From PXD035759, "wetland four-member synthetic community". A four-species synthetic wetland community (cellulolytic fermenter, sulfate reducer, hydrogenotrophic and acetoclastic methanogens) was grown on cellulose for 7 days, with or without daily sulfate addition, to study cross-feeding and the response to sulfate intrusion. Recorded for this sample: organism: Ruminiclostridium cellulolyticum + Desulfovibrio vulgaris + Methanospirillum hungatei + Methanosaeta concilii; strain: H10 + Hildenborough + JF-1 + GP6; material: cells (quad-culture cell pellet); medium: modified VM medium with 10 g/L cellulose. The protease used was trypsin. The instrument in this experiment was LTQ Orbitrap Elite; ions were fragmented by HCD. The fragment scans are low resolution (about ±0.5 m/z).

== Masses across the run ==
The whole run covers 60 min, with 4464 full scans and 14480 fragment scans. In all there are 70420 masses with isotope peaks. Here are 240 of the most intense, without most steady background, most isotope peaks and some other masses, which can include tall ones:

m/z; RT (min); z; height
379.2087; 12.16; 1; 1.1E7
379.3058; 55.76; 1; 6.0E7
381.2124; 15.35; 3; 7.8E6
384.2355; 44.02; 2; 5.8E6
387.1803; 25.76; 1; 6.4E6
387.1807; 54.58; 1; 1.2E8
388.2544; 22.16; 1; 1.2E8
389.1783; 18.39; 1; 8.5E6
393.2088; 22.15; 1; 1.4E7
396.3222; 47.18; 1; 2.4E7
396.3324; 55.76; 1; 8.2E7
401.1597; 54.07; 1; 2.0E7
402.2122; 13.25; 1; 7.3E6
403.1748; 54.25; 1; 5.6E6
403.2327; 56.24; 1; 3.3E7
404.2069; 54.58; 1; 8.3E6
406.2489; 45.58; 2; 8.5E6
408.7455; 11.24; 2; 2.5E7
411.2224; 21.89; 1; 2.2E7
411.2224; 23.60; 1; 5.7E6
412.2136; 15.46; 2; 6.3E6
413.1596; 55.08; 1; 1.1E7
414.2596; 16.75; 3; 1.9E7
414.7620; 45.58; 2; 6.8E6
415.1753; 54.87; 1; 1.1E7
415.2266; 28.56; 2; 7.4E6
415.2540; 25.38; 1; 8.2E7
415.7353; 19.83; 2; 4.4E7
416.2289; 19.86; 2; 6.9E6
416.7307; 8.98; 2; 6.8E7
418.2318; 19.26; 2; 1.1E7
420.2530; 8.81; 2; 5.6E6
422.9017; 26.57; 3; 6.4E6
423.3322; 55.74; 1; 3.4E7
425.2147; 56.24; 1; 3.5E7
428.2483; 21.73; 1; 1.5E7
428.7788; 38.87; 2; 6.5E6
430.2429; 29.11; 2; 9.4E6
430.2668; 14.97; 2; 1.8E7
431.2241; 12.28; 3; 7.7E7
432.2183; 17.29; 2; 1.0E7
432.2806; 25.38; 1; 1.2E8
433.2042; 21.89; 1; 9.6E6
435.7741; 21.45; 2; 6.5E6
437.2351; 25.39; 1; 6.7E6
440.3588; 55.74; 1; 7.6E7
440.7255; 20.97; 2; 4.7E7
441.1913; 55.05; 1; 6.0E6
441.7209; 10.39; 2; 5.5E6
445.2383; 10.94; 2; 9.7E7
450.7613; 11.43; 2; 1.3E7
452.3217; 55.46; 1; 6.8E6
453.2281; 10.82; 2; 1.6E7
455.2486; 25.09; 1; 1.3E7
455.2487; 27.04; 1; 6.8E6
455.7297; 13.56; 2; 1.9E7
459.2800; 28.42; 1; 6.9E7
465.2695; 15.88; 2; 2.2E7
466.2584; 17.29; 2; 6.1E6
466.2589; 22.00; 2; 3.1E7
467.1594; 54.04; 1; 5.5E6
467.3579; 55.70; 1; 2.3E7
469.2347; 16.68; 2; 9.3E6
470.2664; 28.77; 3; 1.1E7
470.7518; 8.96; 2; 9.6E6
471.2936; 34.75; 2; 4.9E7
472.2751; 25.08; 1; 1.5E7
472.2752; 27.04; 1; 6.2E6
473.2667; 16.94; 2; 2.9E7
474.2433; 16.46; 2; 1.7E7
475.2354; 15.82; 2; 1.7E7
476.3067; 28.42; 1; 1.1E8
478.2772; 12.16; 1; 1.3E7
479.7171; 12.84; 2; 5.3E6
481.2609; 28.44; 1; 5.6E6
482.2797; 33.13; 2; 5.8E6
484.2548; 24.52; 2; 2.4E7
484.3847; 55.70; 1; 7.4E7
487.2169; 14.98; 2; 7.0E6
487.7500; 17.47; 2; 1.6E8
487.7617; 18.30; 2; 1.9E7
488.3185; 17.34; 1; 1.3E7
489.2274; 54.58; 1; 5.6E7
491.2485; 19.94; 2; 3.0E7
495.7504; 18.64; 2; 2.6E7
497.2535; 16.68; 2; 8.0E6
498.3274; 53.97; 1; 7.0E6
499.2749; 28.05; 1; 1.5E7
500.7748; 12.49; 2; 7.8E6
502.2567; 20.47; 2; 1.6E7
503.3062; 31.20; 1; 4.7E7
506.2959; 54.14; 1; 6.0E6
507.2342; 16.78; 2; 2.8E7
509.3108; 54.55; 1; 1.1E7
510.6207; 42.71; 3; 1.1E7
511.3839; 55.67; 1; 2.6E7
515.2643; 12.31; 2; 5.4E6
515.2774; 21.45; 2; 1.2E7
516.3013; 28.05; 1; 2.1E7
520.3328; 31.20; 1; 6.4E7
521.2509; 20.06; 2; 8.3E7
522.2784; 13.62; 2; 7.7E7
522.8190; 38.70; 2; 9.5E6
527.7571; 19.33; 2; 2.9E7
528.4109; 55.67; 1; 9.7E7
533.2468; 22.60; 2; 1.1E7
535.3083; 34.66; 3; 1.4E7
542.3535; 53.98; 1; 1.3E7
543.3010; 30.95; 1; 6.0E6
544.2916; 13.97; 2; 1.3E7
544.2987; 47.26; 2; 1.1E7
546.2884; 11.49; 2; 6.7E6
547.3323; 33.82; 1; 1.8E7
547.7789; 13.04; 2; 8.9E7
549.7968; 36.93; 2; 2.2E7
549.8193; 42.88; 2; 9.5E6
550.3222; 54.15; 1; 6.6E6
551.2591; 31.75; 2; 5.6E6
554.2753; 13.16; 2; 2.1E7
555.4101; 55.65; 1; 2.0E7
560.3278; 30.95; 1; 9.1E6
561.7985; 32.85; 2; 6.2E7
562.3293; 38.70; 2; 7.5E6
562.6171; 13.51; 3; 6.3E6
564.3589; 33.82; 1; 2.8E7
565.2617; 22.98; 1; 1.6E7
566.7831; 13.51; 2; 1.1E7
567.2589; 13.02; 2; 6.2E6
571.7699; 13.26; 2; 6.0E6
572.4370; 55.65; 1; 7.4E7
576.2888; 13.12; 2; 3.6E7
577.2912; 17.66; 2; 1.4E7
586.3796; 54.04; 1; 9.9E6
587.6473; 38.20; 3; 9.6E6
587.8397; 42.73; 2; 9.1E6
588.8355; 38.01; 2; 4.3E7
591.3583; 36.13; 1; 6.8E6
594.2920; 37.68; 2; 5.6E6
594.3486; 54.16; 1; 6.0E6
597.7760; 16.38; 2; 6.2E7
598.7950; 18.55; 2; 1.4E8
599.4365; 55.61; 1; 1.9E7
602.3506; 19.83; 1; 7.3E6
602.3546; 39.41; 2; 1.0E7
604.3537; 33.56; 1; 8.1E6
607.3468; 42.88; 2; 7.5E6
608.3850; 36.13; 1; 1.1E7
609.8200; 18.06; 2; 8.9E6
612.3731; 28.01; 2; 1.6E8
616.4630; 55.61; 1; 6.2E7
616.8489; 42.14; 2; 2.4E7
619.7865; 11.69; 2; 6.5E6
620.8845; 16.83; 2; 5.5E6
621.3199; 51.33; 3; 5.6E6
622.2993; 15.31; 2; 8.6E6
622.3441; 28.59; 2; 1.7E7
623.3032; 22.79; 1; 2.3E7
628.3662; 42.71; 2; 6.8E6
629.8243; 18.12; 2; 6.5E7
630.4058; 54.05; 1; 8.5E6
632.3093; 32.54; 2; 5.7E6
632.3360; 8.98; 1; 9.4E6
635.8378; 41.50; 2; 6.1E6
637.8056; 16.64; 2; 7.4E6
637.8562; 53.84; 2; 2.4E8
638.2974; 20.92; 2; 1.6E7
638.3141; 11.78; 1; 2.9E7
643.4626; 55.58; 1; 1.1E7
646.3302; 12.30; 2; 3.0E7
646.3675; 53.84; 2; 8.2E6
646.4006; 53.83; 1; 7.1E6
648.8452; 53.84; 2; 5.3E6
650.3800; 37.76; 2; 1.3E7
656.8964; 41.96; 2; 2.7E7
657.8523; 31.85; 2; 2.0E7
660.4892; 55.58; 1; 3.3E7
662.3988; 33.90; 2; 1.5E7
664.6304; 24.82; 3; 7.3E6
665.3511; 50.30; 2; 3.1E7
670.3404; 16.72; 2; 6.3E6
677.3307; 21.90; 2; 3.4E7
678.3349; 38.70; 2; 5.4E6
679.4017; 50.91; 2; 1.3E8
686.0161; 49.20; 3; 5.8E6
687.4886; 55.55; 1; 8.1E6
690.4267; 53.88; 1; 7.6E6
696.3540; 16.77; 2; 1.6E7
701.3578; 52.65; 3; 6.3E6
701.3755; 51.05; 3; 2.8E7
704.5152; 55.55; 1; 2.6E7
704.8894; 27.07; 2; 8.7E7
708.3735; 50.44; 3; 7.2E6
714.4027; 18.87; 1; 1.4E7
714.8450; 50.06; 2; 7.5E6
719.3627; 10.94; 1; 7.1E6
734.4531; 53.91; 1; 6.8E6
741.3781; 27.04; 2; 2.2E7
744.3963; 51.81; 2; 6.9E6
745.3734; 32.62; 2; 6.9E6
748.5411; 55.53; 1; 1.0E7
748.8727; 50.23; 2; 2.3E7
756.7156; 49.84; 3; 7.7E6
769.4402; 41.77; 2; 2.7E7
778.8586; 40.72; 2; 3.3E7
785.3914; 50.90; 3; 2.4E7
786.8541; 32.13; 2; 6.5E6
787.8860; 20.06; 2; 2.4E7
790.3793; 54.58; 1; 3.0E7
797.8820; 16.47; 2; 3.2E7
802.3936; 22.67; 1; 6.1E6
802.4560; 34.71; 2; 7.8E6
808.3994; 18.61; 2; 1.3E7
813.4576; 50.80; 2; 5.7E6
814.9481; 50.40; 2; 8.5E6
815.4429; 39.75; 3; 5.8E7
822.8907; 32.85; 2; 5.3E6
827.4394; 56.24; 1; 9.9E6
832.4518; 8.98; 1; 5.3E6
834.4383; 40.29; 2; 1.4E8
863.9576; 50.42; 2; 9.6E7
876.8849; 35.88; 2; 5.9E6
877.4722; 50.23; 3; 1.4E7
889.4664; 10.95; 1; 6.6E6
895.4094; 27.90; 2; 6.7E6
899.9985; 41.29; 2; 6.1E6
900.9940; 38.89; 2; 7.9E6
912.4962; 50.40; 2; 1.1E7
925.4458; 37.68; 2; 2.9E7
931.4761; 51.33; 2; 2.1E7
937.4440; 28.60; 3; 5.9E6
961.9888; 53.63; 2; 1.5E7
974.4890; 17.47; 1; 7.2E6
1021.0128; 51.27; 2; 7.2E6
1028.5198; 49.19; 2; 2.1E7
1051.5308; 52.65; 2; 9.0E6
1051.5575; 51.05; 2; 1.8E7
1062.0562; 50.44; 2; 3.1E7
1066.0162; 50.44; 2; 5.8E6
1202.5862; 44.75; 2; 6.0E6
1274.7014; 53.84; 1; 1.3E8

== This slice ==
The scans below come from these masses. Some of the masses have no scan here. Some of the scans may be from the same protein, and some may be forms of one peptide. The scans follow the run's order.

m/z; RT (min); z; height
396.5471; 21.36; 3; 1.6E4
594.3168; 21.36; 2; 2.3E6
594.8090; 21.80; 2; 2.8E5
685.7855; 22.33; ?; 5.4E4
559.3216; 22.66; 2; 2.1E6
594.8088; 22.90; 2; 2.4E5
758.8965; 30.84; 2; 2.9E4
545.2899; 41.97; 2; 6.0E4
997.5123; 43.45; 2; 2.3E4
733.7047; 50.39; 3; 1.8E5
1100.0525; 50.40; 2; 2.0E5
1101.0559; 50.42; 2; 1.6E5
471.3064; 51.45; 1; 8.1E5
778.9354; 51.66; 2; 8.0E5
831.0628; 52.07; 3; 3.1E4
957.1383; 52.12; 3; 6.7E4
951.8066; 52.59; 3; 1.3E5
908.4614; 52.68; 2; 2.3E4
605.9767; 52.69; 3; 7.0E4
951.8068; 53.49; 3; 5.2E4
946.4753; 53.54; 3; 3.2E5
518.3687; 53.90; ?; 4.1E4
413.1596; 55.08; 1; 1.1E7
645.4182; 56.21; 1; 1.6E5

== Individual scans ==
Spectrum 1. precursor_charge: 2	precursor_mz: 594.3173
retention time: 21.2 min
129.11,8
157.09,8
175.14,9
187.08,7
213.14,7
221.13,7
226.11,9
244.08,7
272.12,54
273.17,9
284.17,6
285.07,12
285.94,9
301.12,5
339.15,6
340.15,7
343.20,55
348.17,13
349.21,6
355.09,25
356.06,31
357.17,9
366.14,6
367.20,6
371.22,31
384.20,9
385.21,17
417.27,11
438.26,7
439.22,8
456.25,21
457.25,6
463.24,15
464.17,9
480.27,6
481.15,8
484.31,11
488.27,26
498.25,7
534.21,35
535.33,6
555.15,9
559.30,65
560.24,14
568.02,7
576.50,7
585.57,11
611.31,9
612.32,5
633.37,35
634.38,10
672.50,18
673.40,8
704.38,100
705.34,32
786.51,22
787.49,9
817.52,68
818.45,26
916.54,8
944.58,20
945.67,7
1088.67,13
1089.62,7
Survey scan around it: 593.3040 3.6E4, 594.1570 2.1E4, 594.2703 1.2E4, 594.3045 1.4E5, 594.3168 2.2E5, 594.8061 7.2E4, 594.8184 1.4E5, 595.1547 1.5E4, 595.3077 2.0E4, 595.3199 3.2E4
Ranked matches:
#1 VGDVIAVADNSK [confident]
Explained peaks:
b2 157.09
a3 244.08
b3 272.12
a4 343.20
y3 348.17
b4 371.22
a5 456.25
y4 463.24
b5 484.31
y5 534.21
y5 13C 535.33
precursor-H2O 2+ 585.57
y6 633.37
y6 13C 634.38
y7 704.38
y7 13C 705.34
y8 817.52
y8 13C 818.45
y9 916.54
y11 1088.67
y11 13C 1089.62

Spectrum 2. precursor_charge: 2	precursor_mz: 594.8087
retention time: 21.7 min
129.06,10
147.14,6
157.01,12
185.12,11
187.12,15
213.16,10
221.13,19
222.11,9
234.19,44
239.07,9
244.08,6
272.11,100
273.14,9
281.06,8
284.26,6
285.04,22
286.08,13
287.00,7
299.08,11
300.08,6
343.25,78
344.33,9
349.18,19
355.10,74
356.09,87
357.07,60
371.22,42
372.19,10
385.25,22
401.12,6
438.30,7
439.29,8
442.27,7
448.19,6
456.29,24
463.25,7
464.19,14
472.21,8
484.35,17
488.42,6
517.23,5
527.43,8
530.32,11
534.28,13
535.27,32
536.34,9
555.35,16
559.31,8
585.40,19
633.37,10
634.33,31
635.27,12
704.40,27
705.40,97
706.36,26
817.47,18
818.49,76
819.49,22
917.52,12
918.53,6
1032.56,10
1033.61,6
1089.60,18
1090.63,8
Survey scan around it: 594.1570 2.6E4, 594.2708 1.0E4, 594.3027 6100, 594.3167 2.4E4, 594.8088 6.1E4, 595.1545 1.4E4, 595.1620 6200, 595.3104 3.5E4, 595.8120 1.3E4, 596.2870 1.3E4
Against scan 1, the neutral mass is about 0.98 Da heavier. The peaks in common include scan 1's b2, b3, b4 and b5.
Ranked matches:
#1 VGDVIAVADN[Deamidated]SK [confident]
Explained peaks:
a2 or y1-H2O 129.06
y1 147.14
b2 157.01
y2 234.19
a3 244.08
b3 272.11
a4 343.25
y3 349.18
b4 371.22
b4 13C 372.19
a5 456.29
y4 464.19
b5 484.35
y5-H2O 517.23
y5 535.27
y5 13C 536.34
b6 555.35
y6 634.33
y6 13C 635.27
y7 705.40
y7 13C 706.36
y8 818.49
y8 13C 819.49
y9 917.52
y9 13C 918.53
y10 1032.56
y10 13C 1033.61
y11 1089.60
y11 13C 1090.63

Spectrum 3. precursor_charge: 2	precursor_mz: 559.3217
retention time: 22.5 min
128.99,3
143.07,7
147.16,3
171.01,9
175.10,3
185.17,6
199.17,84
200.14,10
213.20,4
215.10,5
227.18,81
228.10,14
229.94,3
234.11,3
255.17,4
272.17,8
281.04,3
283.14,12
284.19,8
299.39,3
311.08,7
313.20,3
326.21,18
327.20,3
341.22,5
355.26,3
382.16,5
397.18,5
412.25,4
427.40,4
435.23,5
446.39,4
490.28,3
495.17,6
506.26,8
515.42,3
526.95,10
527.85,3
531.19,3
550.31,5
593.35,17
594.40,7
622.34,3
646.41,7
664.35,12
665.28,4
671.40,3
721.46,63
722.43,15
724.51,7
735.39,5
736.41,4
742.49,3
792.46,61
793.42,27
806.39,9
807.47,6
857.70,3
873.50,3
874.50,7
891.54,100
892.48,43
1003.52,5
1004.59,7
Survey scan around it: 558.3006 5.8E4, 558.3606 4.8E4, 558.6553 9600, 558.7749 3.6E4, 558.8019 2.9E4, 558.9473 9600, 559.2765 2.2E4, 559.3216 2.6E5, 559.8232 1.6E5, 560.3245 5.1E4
Ranked matches:
#1 IIVAGASAYPR [possible]
#2 LIVAGASAYPR [possible]
Mass alone cannot separate the I and L versions.
Explained peaks (best match):
y1 175.10
a2 199.17
b2 227.18
y2-NH3 255.17
y2 272.17
b3 326.21
y3 435.23
y4 506.26
precursor-H2O 2+ 550.31
y5 593.35
y6-H2O 646.41
y6 664.35
y6 13C 665.28
y7 721.46
y7 13C 722.43
y8 792.46
y8 13C 793.42
y9-H2O 873.50
y9-NH3 874.50
y9 891.54
y9 13C 892.48
y10 1004.59

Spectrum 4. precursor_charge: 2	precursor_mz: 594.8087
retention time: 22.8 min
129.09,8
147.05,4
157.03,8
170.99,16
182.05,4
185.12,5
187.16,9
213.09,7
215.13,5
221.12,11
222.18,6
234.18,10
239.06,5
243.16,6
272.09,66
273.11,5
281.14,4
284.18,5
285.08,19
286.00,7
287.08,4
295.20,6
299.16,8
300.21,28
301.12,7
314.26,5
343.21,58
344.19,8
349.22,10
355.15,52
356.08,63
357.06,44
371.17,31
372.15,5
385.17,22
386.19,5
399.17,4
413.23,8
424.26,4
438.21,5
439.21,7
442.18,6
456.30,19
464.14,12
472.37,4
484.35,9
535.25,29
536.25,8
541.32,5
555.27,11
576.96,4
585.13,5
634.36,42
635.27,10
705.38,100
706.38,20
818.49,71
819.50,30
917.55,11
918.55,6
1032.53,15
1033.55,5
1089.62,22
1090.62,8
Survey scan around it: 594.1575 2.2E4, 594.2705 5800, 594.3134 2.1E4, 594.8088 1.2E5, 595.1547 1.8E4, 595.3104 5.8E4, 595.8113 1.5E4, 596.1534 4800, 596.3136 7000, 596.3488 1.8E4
Same precursor as scan 2. Recurring here: that scan's y4, y5, y6, y7, y8, y9, y10 and y11.
Ranked matches:
#1 VGDVIAVADN[Deamidated]SK [confident]
Explained peaks:
y1 147.05
b2 157.03
y2 234.18
b3 272.09
a4 343.21
y3 349.22
b4 371.17
b4 13C 372.15
a5 456.30
y4 464.14
b5 484.35
y5 535.25
y5 13C 536.25
b6 555.27
y6 634.36
y6 13C 635.27
y7 705.38
y7 13C 706.38
y8 818.49
y8 13C 819.50
y9 917.55
y9 13C 918.55
y10 1032.53
y10 13C 1033.55
y11 1089.62
y11 13C 1090.62

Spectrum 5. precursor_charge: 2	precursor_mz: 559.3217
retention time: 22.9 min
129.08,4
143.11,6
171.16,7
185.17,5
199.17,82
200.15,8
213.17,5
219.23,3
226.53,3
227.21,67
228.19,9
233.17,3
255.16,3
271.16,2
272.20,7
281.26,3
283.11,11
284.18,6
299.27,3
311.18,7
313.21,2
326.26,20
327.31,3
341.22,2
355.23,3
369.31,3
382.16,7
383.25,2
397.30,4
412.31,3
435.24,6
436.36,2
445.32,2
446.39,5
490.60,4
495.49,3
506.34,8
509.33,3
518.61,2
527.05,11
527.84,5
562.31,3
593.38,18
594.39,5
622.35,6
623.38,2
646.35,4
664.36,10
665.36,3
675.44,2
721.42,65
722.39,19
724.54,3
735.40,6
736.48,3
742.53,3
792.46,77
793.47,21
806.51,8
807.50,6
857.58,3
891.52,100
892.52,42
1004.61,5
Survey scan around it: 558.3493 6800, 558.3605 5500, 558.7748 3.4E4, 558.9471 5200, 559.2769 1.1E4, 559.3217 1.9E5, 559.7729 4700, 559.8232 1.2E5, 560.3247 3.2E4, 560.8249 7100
Ranked matches:
#1 IIVAGASAYPR [possible]
#2 LIVAGASAYPR [possible]
Mass alone cannot separate the I and L versions.
Explained peaks (best match):
a2 199.17
b2 227.21
y2-NH3 255.16
y2 272.20
b3 326.26
a4 369.31
b4 397.30
y3 435.24
y4 506.34
y5 593.38
y6-H2O 646.35
y6 664.36
y7 721.42
y7 13C 722.39
y8 792.46
y8 13C 793.47
y9 891.52
y9 13C 892.52
y10 1004.61

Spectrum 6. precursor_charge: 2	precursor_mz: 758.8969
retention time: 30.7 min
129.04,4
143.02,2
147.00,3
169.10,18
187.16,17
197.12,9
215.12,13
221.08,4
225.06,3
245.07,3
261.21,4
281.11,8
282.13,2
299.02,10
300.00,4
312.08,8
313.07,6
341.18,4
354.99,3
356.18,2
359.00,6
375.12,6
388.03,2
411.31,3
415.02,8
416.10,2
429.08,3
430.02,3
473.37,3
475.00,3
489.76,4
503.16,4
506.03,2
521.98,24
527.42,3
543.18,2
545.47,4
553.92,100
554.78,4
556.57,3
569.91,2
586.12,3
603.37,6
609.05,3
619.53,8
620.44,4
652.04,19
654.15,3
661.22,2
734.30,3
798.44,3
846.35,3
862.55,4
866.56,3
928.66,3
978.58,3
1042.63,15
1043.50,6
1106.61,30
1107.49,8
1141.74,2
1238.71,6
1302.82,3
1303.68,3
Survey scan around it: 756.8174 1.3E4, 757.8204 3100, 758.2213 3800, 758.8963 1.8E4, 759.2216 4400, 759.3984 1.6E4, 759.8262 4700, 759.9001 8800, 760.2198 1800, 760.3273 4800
Ranked matches:
#1 TLPVPM[Oxidation]M[Oxidation]NIINGGK [confident]
Explained peaks:
y1-H2O 129.04
y1 147.00
a2 187.16
b2-H2O 197.12
b2 215.12
y3 261.21
b3 312.08
y4 375.12
b4 411.31
y10 2+ 553.92
y11 2+ 603.37
y12 2+ 652.04
y8 862.55
y10 1106.61
y10 13C 1107.49
b11-H2O 1238.71
y12 1302.82

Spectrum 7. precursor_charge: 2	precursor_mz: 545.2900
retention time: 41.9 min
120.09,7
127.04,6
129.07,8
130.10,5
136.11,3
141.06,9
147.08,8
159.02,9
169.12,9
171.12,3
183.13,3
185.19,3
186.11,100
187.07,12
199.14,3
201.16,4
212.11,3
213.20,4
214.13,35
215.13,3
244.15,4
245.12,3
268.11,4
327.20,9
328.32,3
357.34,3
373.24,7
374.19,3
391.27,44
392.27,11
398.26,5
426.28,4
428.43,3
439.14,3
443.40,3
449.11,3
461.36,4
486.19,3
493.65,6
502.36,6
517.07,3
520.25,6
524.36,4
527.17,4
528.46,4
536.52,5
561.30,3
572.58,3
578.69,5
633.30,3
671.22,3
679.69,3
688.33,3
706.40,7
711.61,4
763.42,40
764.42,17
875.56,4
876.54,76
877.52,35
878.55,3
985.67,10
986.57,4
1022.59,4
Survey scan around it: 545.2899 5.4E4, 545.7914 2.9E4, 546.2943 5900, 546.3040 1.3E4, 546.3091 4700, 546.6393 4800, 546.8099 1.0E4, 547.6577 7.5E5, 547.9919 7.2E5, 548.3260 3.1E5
Ranked matches:
#1 NVIGWEPFK [confident]
Explained peaks:
immonium F 120.09
y1-H2O 129.07
y1 147.08
immonium W 159.02
a2 186.11
b2 214.13
b3 327.20
y3 391.27
y3 13C 392.27
y4-H2O 502.36
y4 520.25
y5-H2O 688.33
y5 706.40
y6 763.42
y6 13C 764.42
y7 876.54
y7 13C 877.52

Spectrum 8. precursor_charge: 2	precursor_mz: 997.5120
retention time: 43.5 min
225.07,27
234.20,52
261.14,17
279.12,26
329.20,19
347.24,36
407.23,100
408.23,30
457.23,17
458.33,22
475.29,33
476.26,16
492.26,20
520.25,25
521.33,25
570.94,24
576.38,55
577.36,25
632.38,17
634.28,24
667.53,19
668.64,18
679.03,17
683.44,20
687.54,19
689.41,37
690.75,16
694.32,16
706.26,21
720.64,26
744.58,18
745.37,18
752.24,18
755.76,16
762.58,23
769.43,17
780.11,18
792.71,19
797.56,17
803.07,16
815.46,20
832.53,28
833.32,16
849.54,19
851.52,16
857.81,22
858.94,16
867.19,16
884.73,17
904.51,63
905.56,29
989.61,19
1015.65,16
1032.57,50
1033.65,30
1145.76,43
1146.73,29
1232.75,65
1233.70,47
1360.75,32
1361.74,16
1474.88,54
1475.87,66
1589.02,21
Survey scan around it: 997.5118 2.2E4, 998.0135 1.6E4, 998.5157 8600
Ranked matches:
#1 YDQLNQSLQSQITQLSK [confident]
Explained peaks:
y2 234.20
b2-H2O 261.14
b2 279.12
y3-H2O 329.20
y3 347.24
b3 407.23
b3 13C 408.23
y4-H2O 457.23
y4-NH3 458.33
y4 475.29
a4 492.26
b4 520.25
y5 576.38
y5 13C 577.36
b5 634.28
y6 689.41
b6-NH3 745.37
y15-H2O 2+ or b7 849.54
y8 904.51
y8 13C 905.56
y9 1032.57
y9 13C 1033.65
y10 1145.76
y10 13C 1146.73
y11 1232.75
y11 13C 1233.70
y12 1360.75
y12 13C 1361.74
y13 1474.88

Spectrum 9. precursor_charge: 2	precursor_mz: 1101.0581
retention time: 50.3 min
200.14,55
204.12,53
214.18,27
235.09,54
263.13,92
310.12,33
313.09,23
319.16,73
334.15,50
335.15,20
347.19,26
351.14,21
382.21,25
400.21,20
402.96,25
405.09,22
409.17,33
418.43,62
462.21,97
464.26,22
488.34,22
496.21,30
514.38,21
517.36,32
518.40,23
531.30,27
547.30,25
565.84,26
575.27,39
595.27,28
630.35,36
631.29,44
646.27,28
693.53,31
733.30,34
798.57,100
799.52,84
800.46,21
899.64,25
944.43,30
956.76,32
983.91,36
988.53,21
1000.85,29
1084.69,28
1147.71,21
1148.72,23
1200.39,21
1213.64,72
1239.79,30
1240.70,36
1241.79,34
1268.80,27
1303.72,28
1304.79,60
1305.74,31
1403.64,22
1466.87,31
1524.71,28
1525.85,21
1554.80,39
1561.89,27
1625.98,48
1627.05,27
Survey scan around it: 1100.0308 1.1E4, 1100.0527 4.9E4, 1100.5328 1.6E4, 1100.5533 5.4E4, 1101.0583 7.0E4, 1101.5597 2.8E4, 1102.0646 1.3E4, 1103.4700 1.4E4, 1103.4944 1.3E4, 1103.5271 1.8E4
Ranked matches:
#1 DFAQIASYGVM[Oxidation]TTPALVVDGK selected as M+2 [confident]
Explained peaks:
y2 204.12
a2 235.09
b2 263.13
y3 319.16
b3 334.15
y4-H2O 400.21
y4 418.43
b4 462.21
y5 517.36
a5 547.30
b5 575.27
y6 630.35
b6 646.27
b7 733.30
y8 798.57
y9 899.64
y11 1147.71
y13 1303.72
y14 1466.87

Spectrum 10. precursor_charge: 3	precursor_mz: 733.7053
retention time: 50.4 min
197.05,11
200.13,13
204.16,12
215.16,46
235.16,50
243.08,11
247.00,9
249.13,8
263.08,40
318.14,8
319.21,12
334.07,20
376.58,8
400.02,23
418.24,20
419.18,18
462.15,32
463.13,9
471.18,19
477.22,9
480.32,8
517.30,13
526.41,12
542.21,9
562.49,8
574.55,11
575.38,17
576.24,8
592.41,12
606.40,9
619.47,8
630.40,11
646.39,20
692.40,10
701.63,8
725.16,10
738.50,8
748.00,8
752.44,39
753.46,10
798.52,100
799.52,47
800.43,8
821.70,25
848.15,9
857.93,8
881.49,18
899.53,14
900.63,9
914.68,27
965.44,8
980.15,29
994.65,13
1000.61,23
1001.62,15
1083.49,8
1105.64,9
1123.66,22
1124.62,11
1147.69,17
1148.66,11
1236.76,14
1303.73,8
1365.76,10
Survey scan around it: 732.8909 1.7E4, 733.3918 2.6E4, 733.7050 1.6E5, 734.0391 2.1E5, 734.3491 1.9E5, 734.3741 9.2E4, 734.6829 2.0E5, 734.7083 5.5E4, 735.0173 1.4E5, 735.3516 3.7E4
Ranked matches:
#1 DFAQIASYGVM[Oxidation]TTPALVVDGK [confident]
Explained peaks:
y2 204.16
a2 235.16
b2 263.08
y3 319.21
b3 334.07
y4 418.24
b4 462.15
b4 13C 463.13
y5 517.30
y11 2+ 574.55
b5 575.38
b5 13C 576.24
y6 630.40
b6 646.39
b13-H2O 2+ 692.40
b13 2+ or y7 701.63
y8 798.52
y8 13C 799.52
y9-H2O 881.49
y9 899.53
y9 13C 900.63
y10 1000.61
y10 13C 1001.62
y11 1147.69
y11 13C 1148.66
y13 1303.73

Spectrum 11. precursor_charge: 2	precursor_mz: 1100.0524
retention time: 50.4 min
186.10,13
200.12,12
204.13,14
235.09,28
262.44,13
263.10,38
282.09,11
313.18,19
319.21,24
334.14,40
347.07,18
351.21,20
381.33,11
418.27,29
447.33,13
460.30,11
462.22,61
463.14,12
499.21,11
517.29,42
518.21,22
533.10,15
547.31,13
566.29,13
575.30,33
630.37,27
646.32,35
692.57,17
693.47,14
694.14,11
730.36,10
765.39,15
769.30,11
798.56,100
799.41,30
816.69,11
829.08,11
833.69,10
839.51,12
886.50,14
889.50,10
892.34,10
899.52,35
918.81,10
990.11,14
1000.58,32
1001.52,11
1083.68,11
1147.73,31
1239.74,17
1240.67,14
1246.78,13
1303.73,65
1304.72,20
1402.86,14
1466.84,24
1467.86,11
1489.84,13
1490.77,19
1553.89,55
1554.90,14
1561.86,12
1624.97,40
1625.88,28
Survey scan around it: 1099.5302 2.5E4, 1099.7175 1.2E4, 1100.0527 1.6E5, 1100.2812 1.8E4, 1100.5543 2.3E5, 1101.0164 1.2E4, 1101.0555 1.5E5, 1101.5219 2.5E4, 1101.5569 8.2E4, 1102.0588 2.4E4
The same neutral mass as scan 10, in a different charge state and at about the same time. Shared peaks include that scan's y4, y5, y6, y8, y9, y10, y11 and y13.
Ranked matches:
#1 DFAQIASYGVM[Oxidation]TTPALVVDGK [confident]
Explained peaks:
y2-H2O 186.10
y2 204.13
a2 235.09
b2 263.10
y3 319.21
b3 334.14
y4 418.27
b4 462.22
b4 13C 463.14
y5-H2O 499.21
y5 517.29
a5 547.31
b5 575.30
y6 630.37
b6 646.32
y8 798.56
y8 13C 799.41
y9 899.52
y10 1000.58
y10 13C 1001.52
y11 1147.73
y12 1246.78
y13 1303.73
y13 13C 1304.72
y14 1466.84
y14 13C 1467.86
y15 1553.89
y15 13C 1554.90
y16 1624.97
y16 13C 1625.88

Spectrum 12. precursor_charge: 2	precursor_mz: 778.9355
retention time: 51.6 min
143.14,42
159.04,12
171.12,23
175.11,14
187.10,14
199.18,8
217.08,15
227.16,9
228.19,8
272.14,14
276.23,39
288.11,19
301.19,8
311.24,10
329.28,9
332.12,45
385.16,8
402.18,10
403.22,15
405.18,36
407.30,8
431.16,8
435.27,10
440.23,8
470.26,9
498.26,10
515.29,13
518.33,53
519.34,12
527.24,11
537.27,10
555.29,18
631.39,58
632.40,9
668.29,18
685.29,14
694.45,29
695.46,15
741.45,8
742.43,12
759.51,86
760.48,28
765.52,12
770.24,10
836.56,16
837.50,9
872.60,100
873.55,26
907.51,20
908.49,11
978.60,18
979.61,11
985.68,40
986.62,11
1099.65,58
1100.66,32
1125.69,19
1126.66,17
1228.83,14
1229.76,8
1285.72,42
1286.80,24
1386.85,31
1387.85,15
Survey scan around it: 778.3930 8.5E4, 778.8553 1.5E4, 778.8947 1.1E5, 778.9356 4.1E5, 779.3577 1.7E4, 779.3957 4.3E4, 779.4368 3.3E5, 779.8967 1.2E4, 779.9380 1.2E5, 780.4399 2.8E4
Ranked matches:
#1 GITGENLLQILETR [confident]
Explained peaks:
a2 143.14
b2 171.12
y1 175.11
b3 272.14
y2 276.23
a4 301.19
b4-H2O 311.24
b4 329.28
y3 405.18
b5-H2O 440.23
y4 518.33
y4 13C 519.34
b6-NH3 555.29
y5 631.39
y5 13C 632.40
b7-NH3 668.29
b7 685.29
y6-NH3 742.43
y6 759.51
y6 13C 760.48
precursor-H2O 2+ 770.24
y7 872.60
y7 13C 873.55
y8 985.68
y8 13C 986.62
y9 1099.65
y9 13C 1100.66
y10 1228.83
y10 13C 1229.76
y11 1285.72
y11 13C 1286.80
y12 1386.85
y12 13C 1387.85

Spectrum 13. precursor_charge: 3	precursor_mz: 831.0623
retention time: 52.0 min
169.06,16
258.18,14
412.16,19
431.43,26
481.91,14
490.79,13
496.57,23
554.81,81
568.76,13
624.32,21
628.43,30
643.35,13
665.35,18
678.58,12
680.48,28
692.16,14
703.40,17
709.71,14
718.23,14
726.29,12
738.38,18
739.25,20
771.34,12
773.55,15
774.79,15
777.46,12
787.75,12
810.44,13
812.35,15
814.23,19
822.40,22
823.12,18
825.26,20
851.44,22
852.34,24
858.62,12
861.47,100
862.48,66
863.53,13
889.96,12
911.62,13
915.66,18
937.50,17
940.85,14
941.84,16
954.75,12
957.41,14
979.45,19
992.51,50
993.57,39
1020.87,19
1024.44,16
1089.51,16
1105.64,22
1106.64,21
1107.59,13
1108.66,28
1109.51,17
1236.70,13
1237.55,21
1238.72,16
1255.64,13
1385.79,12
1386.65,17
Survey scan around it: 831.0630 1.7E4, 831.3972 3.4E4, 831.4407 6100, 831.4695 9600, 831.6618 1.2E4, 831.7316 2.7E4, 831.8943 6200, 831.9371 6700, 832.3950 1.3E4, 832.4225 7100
Ranked matches:
#1 HADNSVNIQEFMIMPVGAENFK [probable]
Explained peaks:
y8 2+ 431.43
b10 2+ 554.81
b6 624.32
b11 2+ 628.43
y6 665.35
b7 738.38
precursor-H2O 3+ 825.26
b8 851.44
y8 861.47
y8 13C 862.48
b9 979.45
y9 992.51
y9 13C 993.57
y10 1105.64
b10 1108.66
b10 13C 1109.51
y11 1236.70
b11-H2O 1237.55
b11-H2O 13C 1238.72
b11 1255.64
b12 1386.65

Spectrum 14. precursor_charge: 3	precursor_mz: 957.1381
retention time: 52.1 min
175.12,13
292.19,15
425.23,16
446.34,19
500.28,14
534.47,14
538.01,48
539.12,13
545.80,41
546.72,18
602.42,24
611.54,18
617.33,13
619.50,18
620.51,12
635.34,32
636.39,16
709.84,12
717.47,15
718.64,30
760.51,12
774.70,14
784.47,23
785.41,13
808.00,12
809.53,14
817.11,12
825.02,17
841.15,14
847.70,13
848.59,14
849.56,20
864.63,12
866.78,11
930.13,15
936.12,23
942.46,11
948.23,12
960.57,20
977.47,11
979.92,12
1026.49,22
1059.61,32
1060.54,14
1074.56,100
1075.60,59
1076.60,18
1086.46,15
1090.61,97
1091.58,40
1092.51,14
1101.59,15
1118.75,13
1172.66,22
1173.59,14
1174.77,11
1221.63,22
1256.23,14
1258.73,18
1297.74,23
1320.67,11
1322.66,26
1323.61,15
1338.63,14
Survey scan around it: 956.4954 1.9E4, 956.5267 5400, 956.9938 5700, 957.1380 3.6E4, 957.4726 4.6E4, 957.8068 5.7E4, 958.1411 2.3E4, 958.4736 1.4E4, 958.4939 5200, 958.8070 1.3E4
Ranked matches:
#1 YKELTPDLVIM[Oxidation]DITM[Oxidation]PEMDGVTAVR [probable]
Explained peaks:
y1 175.12
b2 292.19
y4 446.34
b4 534.47
y10 2+ 538.01
y6 602.42
y11 2+ 611.54
b5-H2O 617.33
b5 635.34
b5 13C 636.39
y7 717.47
y13 2+ 718.64
b13 2+ 774.70
b14 2+ 825.02
y8 848.59
y15 2+ 849.56
b8-H2O 942.46
b8 960.57
y9 977.47
b9 1059.61
b9 13C 1060.54
y10 1074.56
y10 13C 1075.60
b10 1172.66
b10 13C 1173.59
y11 1221.63
y12 1322.66
y12 13C 1323.61

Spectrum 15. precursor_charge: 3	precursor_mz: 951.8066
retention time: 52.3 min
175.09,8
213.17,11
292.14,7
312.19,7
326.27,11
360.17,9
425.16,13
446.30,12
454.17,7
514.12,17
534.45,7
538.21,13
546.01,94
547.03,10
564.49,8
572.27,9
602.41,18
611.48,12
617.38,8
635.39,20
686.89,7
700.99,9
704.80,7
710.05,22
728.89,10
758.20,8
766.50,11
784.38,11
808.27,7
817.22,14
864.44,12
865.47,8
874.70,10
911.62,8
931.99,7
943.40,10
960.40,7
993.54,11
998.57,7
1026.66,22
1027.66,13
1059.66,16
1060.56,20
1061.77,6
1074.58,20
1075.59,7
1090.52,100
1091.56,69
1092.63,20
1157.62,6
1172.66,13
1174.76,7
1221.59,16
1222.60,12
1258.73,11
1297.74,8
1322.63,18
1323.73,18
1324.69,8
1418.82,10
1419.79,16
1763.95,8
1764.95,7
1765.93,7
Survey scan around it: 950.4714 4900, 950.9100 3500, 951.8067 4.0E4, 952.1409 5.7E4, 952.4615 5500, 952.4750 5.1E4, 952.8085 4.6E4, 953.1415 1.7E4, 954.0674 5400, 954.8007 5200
Against scan 14, the neutral mass is about 15.99 Da lighter. The peaks in common include that scan's b9, b10, y1, y4, y6, y11, y11 2+ and y12. Moved by the same mass, divided by the ion's charge: that scan's b13 2+ to 766.50, b14 2+ to 817.22.
Ranked matches:
#1 YKELTPDLVIMDITMPEM[Oxidation]DGVTAVR [confident]
Explained peaks:
y1 175.09
b2 292.14
y4 446.30
b4 534.45
y10 2+ 546.01
y6 602.41
y11 2+ 611.48
b5-H2O 617.38
b5 635.39
b12-H2O 2+ 700.99
b12 2+ 710.05
b13 2+ 766.50
b14 2+ 817.22
y8 864.44
y8 13C 865.47
b8-NH3 943.40
b8 960.40
y9 993.54
b9 1059.66
y10 1090.52
y10 13C 1091.56
b10 1172.66
y11 1221.59
y11 13C 1222.60
y12 1322.63
y12 13C 1323.73
b12 1418.82
b15 1763.95
b15 13C 1764.95

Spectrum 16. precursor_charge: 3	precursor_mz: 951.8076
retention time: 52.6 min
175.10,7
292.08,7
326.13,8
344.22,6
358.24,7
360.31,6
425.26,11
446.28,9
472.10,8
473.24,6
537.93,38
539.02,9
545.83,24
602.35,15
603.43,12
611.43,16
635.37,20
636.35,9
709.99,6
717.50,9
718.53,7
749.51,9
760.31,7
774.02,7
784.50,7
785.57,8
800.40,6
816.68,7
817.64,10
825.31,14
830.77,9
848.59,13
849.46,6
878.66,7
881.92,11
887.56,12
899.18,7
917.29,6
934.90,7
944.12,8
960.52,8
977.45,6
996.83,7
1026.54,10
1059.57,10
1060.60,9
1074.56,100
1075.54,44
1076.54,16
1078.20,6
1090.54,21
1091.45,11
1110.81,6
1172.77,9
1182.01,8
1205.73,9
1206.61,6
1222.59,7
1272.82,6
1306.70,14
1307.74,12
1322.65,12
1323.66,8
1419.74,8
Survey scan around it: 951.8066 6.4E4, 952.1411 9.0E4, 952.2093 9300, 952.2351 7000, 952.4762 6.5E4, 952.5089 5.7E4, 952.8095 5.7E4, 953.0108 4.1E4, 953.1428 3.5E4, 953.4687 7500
Same precursor as scan 15 and at about the same time. A modification may sit on another residue here, which would move the fragments between the two sites. Shared peaks include that scan's b2, b5, b8, b9, b10, y1, y4 and y6.
Ranked matches:
#1 YKELTPDLVIM[Oxidation]DITMPEMDGVTAVR [probable]
#2 YKELTPDLVIMDITM[Oxidation]PEMDGVTAVR [unlikely]
The peaks do not settle the modification site.
Explained peaks (best match):
y1 175.10
b2 292.08
y4 446.28
y10 2+ 537.93
y6 602.35
b5 635.37
b5 13C 636.35
y7 717.50
b14 2+ 825.31
y8 848.59
y8 13C 849.46
b15-H2O 2+ or b15-NH3 2+ 881.92
b8 960.52
y9 977.45
b9 1059.57
y10 1074.56
y10 13C 1075.54
b10 1172.77
y11 1205.73
y11 13C 1206.61
y23-H2O 2+ 1272.82
y12 1306.70
y12 13C 1307.74
y13 1419.74

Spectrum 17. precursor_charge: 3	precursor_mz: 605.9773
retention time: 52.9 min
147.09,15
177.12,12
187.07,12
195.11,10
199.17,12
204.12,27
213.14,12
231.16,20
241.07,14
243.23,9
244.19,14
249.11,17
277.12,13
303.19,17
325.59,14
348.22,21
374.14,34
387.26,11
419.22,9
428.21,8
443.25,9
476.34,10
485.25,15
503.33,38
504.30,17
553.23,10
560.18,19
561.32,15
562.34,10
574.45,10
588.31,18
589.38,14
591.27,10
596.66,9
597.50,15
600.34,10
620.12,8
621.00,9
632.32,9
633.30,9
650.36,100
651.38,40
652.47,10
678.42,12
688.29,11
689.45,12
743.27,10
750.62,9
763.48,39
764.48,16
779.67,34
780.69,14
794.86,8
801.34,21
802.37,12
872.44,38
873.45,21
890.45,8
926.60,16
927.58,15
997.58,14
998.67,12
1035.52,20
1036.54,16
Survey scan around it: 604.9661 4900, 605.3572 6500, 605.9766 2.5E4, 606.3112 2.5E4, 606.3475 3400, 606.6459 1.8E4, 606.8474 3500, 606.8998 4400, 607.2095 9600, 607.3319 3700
Ranked matches:
#1 EEGFDKIAYLFEAVGK [confident]
Explained peaks:
y1 147.09
y2-NH3 187.07
y2 204.12
a2 231.16
b2-H2O 241.07
y3 303.19
y4 374.14
y5-H2O 485.25
y5 503.33
y5 13C 504.30
b5-H2O 560.18
y11 2+ 620.12
y6-H2O 632.32
y6-NH3 633.30
y6 650.36
y6 13C 651.38
b6-H2O 688.29
y7 763.48
y7 13C 764.48
y14 2+ 779.67
b7-H2O 801.34
b8-H2O 872.44
b8-H2O 13C 873.45
b8 890.45
y8 926.60
y9 997.58
b9-H2O 1035.52
b9-H2O 13C 1036.54

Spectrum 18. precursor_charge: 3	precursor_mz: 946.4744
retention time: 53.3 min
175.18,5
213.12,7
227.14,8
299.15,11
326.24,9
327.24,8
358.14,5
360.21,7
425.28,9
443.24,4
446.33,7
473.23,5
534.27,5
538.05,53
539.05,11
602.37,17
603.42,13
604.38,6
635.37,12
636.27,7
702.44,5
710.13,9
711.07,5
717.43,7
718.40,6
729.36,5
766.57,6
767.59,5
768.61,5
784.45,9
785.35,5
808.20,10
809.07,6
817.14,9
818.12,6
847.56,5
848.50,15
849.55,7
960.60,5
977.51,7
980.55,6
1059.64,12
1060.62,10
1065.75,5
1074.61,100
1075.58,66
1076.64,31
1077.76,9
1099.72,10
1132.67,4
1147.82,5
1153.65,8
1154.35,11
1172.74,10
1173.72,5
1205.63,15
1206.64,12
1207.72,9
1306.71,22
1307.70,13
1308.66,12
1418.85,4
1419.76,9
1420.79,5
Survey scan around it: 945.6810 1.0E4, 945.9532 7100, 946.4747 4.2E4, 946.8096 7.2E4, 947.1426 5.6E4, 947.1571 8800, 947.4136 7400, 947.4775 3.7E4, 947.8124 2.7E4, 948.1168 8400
Compared with scan 15, this peptide measures about 16.00 Da lighter. Shared peaks include scan 15's b10, b12, b12 2+, b13 2+, b14 2+, y1, y4 and y6. Shifted by that mass, divided by the ion's charge: that scan's y8 to 848.50, y9 to 977.51, y10 to 1074.61, y10 2+ to 538.05, y11 to 1205.63.
Ranked matches:
#1 YKELTPDLVIMDITMPEMDGVTAVR [confident]
Explained peaks:
y1 175.18
y4 446.33
b4 534.27
y10 2+ 538.05
y6 602.37
b5 635.37
b12 2+ 710.13
y7 717.43
b13 2+ 766.57
b14-H2O 2+ 808.20
b14 2+ 817.14
b7 847.56
y8 848.50
y8 13C 849.55
b8 960.60
y9 977.51
b9 1059.64
b9 13C 1060.62
y10 1074.61
y10 13C 1075.58
b10 1172.74
b10 13C 1173.72
y11 1205.63
y11 13C 1206.64
y12 1306.71
y12 13C 1307.70
b12 1418.85
y13 1419.76
y13 13C 1420.79

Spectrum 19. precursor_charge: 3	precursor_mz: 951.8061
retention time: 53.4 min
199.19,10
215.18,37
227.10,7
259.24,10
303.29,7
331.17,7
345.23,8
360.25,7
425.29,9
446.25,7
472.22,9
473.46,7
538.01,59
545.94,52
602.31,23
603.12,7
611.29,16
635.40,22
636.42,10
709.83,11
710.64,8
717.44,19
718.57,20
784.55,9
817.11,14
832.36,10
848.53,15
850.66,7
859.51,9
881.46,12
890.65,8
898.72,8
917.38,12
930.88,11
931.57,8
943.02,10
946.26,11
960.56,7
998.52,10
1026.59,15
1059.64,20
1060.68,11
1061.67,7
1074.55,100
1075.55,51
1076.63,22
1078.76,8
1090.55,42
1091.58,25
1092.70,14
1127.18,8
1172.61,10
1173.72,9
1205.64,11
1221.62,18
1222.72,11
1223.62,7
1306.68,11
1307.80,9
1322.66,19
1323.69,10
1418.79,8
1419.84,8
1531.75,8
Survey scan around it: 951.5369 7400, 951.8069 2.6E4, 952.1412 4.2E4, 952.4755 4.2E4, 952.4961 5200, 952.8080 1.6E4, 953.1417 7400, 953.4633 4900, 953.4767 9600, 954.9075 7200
Same precursor as scan 15. A modification may sit on another residue here, which would move the fragments between the two sites. Recurring here: that scan's b10, b12, b14 2+, y4, y6, y11, y11 2+ and y12.
Ranked matches:
#1 YKELTPDLVIMDITM[Oxidation]PEMDGVTAVR [likely]
#2 YKELTPDLVIMDITMPEM[Oxidation]DGVTAVR [unlikely]
The peaks do not settle the modification site.
Explained peaks (best match):
y3 345.23
y4 446.25
y10 2+ 538.01
y6 602.31
y6 13C 603.12
y11 2+ 611.29
b5 635.40
b5 13C 636.42
y7 717.44
y13 2+ 718.57
b14 2+ 817.11
y8 848.53
b15-H2O 2+ 881.46
b15 2+ 890.65
b8 960.56
b9 1059.64
b9 13C 1060.68
y10 1074.55
y10 13C 1075.55
b10 1172.61
b10 13C 1173.72
y11 1221.62
y11 13C 1222.72
y12 1322.66
y12 13C 1323.69
b12 1418.79
b12 13C 1419.84
b13 1531.75

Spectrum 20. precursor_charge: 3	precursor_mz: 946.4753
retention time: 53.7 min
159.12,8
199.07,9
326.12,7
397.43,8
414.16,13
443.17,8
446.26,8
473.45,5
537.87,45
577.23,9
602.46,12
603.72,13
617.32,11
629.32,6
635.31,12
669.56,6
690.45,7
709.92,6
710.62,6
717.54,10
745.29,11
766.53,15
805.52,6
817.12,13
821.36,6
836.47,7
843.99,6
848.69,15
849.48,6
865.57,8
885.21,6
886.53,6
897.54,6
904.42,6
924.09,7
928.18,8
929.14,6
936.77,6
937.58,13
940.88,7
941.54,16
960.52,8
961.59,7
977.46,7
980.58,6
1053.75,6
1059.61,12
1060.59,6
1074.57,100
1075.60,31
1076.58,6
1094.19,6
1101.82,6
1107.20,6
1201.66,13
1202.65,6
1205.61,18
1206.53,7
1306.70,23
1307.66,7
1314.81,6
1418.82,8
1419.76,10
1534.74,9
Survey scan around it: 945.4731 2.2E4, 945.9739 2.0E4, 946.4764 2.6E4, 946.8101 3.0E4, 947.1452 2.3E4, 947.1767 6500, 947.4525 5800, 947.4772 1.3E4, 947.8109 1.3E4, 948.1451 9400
Same precursor as scan 18 and at about the same time. The peaks in common include that scan's y6, y7, y9, y10, y10 2+, y11, y12 and y13.
Ranked matches:
#1 YKELTPDLVIMDITMPEMDGVTAVR [confident]
Explained peaks:
y4 446.26
y10 2+ 537.87
y6 602.46
b5-H2O 617.32
b5 635.31
b12 2+ 709.92
y13 2+ 710.62
y7 717.54
b13 2+ 766.53
b14 2+ 817.12
y9 977.46
y19 2+ 1053.75
b9 1059.61
b9 13C 1060.59
y10 1074.57
y10 13C 1075.60
y11 1205.61
y11 13C 1206.53
y12 1306.70
y12 13C 1307.66
b12 1418.82
y13 1419.76
y14 1534.74

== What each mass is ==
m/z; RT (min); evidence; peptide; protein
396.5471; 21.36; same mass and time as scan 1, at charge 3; VGDVIAVADNSK; rpsD
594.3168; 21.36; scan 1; VGDVIAVADNSK; rpsD
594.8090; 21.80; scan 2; VGDVIAVADN[Deamidated]SK; rpsD
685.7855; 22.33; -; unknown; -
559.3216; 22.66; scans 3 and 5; IIVAGASAYPR (I or L uncertain); glyA
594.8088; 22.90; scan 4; VGDVIAVADN[Deamidated]SK; rpsD
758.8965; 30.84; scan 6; TLPVPM[Oxidation]M[Oxidation]NIINGGK; eno
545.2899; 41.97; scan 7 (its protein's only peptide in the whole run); NVIGWEPFK; Carbohydrate-binding, CenC-like protein (B8I8M0) (rests on one peptide)
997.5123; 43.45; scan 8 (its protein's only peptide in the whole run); YDQLNQSLQSQITQLSK; Flagellar hook-associated protein 2 (Q72DR6) (rests on one peptide)
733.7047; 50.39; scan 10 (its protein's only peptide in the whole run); DFAQIASYGVM[Oxidation]TTPALVVDGK; Redox-active disulfide protein 2 (B8HZS6) (rests on one peptide)
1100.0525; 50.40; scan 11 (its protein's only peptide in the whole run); DFAQIASYGVM[Oxidation]TTPALVVDGK; Redox-active disulfide protein 2 (B8HZS6) (rests on one peptide)
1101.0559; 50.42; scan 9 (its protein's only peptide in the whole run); DFAQIASYGVM[Oxidation]TTPALVVDGK selected as M+2; Redox-active disulfide protein 2 (B8HZS6) (rests on one peptide)
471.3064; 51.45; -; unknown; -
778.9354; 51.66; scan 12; GITGENLLQILETR; rpsD
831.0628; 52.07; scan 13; HADNSVNIQEFMIMPVGAENFK; eno
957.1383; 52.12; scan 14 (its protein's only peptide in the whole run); YKELTPDLVIM[Oxidation]DITM[Oxidation]PEMDGVTAVR; Stage 0 sporulation protein A homolog (B8I3P0) (rests on one peptide)
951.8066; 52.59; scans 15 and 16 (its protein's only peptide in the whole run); YKELTPDLVIMDITMPEM[Oxidation]DGVTAVR; Stage 0 sporulation protein A homolog (B8I3P0) (rests on one peptide)
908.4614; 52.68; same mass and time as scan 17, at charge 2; EEGFDKIAYLFEAVGK; Rubrerythrin (B8I374)
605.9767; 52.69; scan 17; EEGFDKIAYLFEAVGK; Rubrerythrin (B8I374)
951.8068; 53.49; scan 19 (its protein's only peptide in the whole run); YKELTPDLVIMDITM[Oxidation]PEMDGVTAVR (site uncertain); Stage 0 sporulation protein A homolog (B8I3P0) (rests on one peptide)
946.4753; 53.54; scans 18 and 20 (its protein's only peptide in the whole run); YKELTPDLVIMDITMPEMDGVTAVR; Stage 0 sporulation protein A homolog (B8I3P0) (rests on one peptide)
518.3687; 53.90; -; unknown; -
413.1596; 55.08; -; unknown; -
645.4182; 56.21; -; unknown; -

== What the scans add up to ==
- Scans 1, 2, 4 and 12: 2 peptides of Small ribosomal subunit protein uS4 (rpsD, B8I807). These scans cover residues 86-99 and 141-152 of its 208 residues.
- Scans 6 and 13: 2 peptides of Enolase (eno, B8I4U1). These scans cover residues 144-179 of its 431 residues.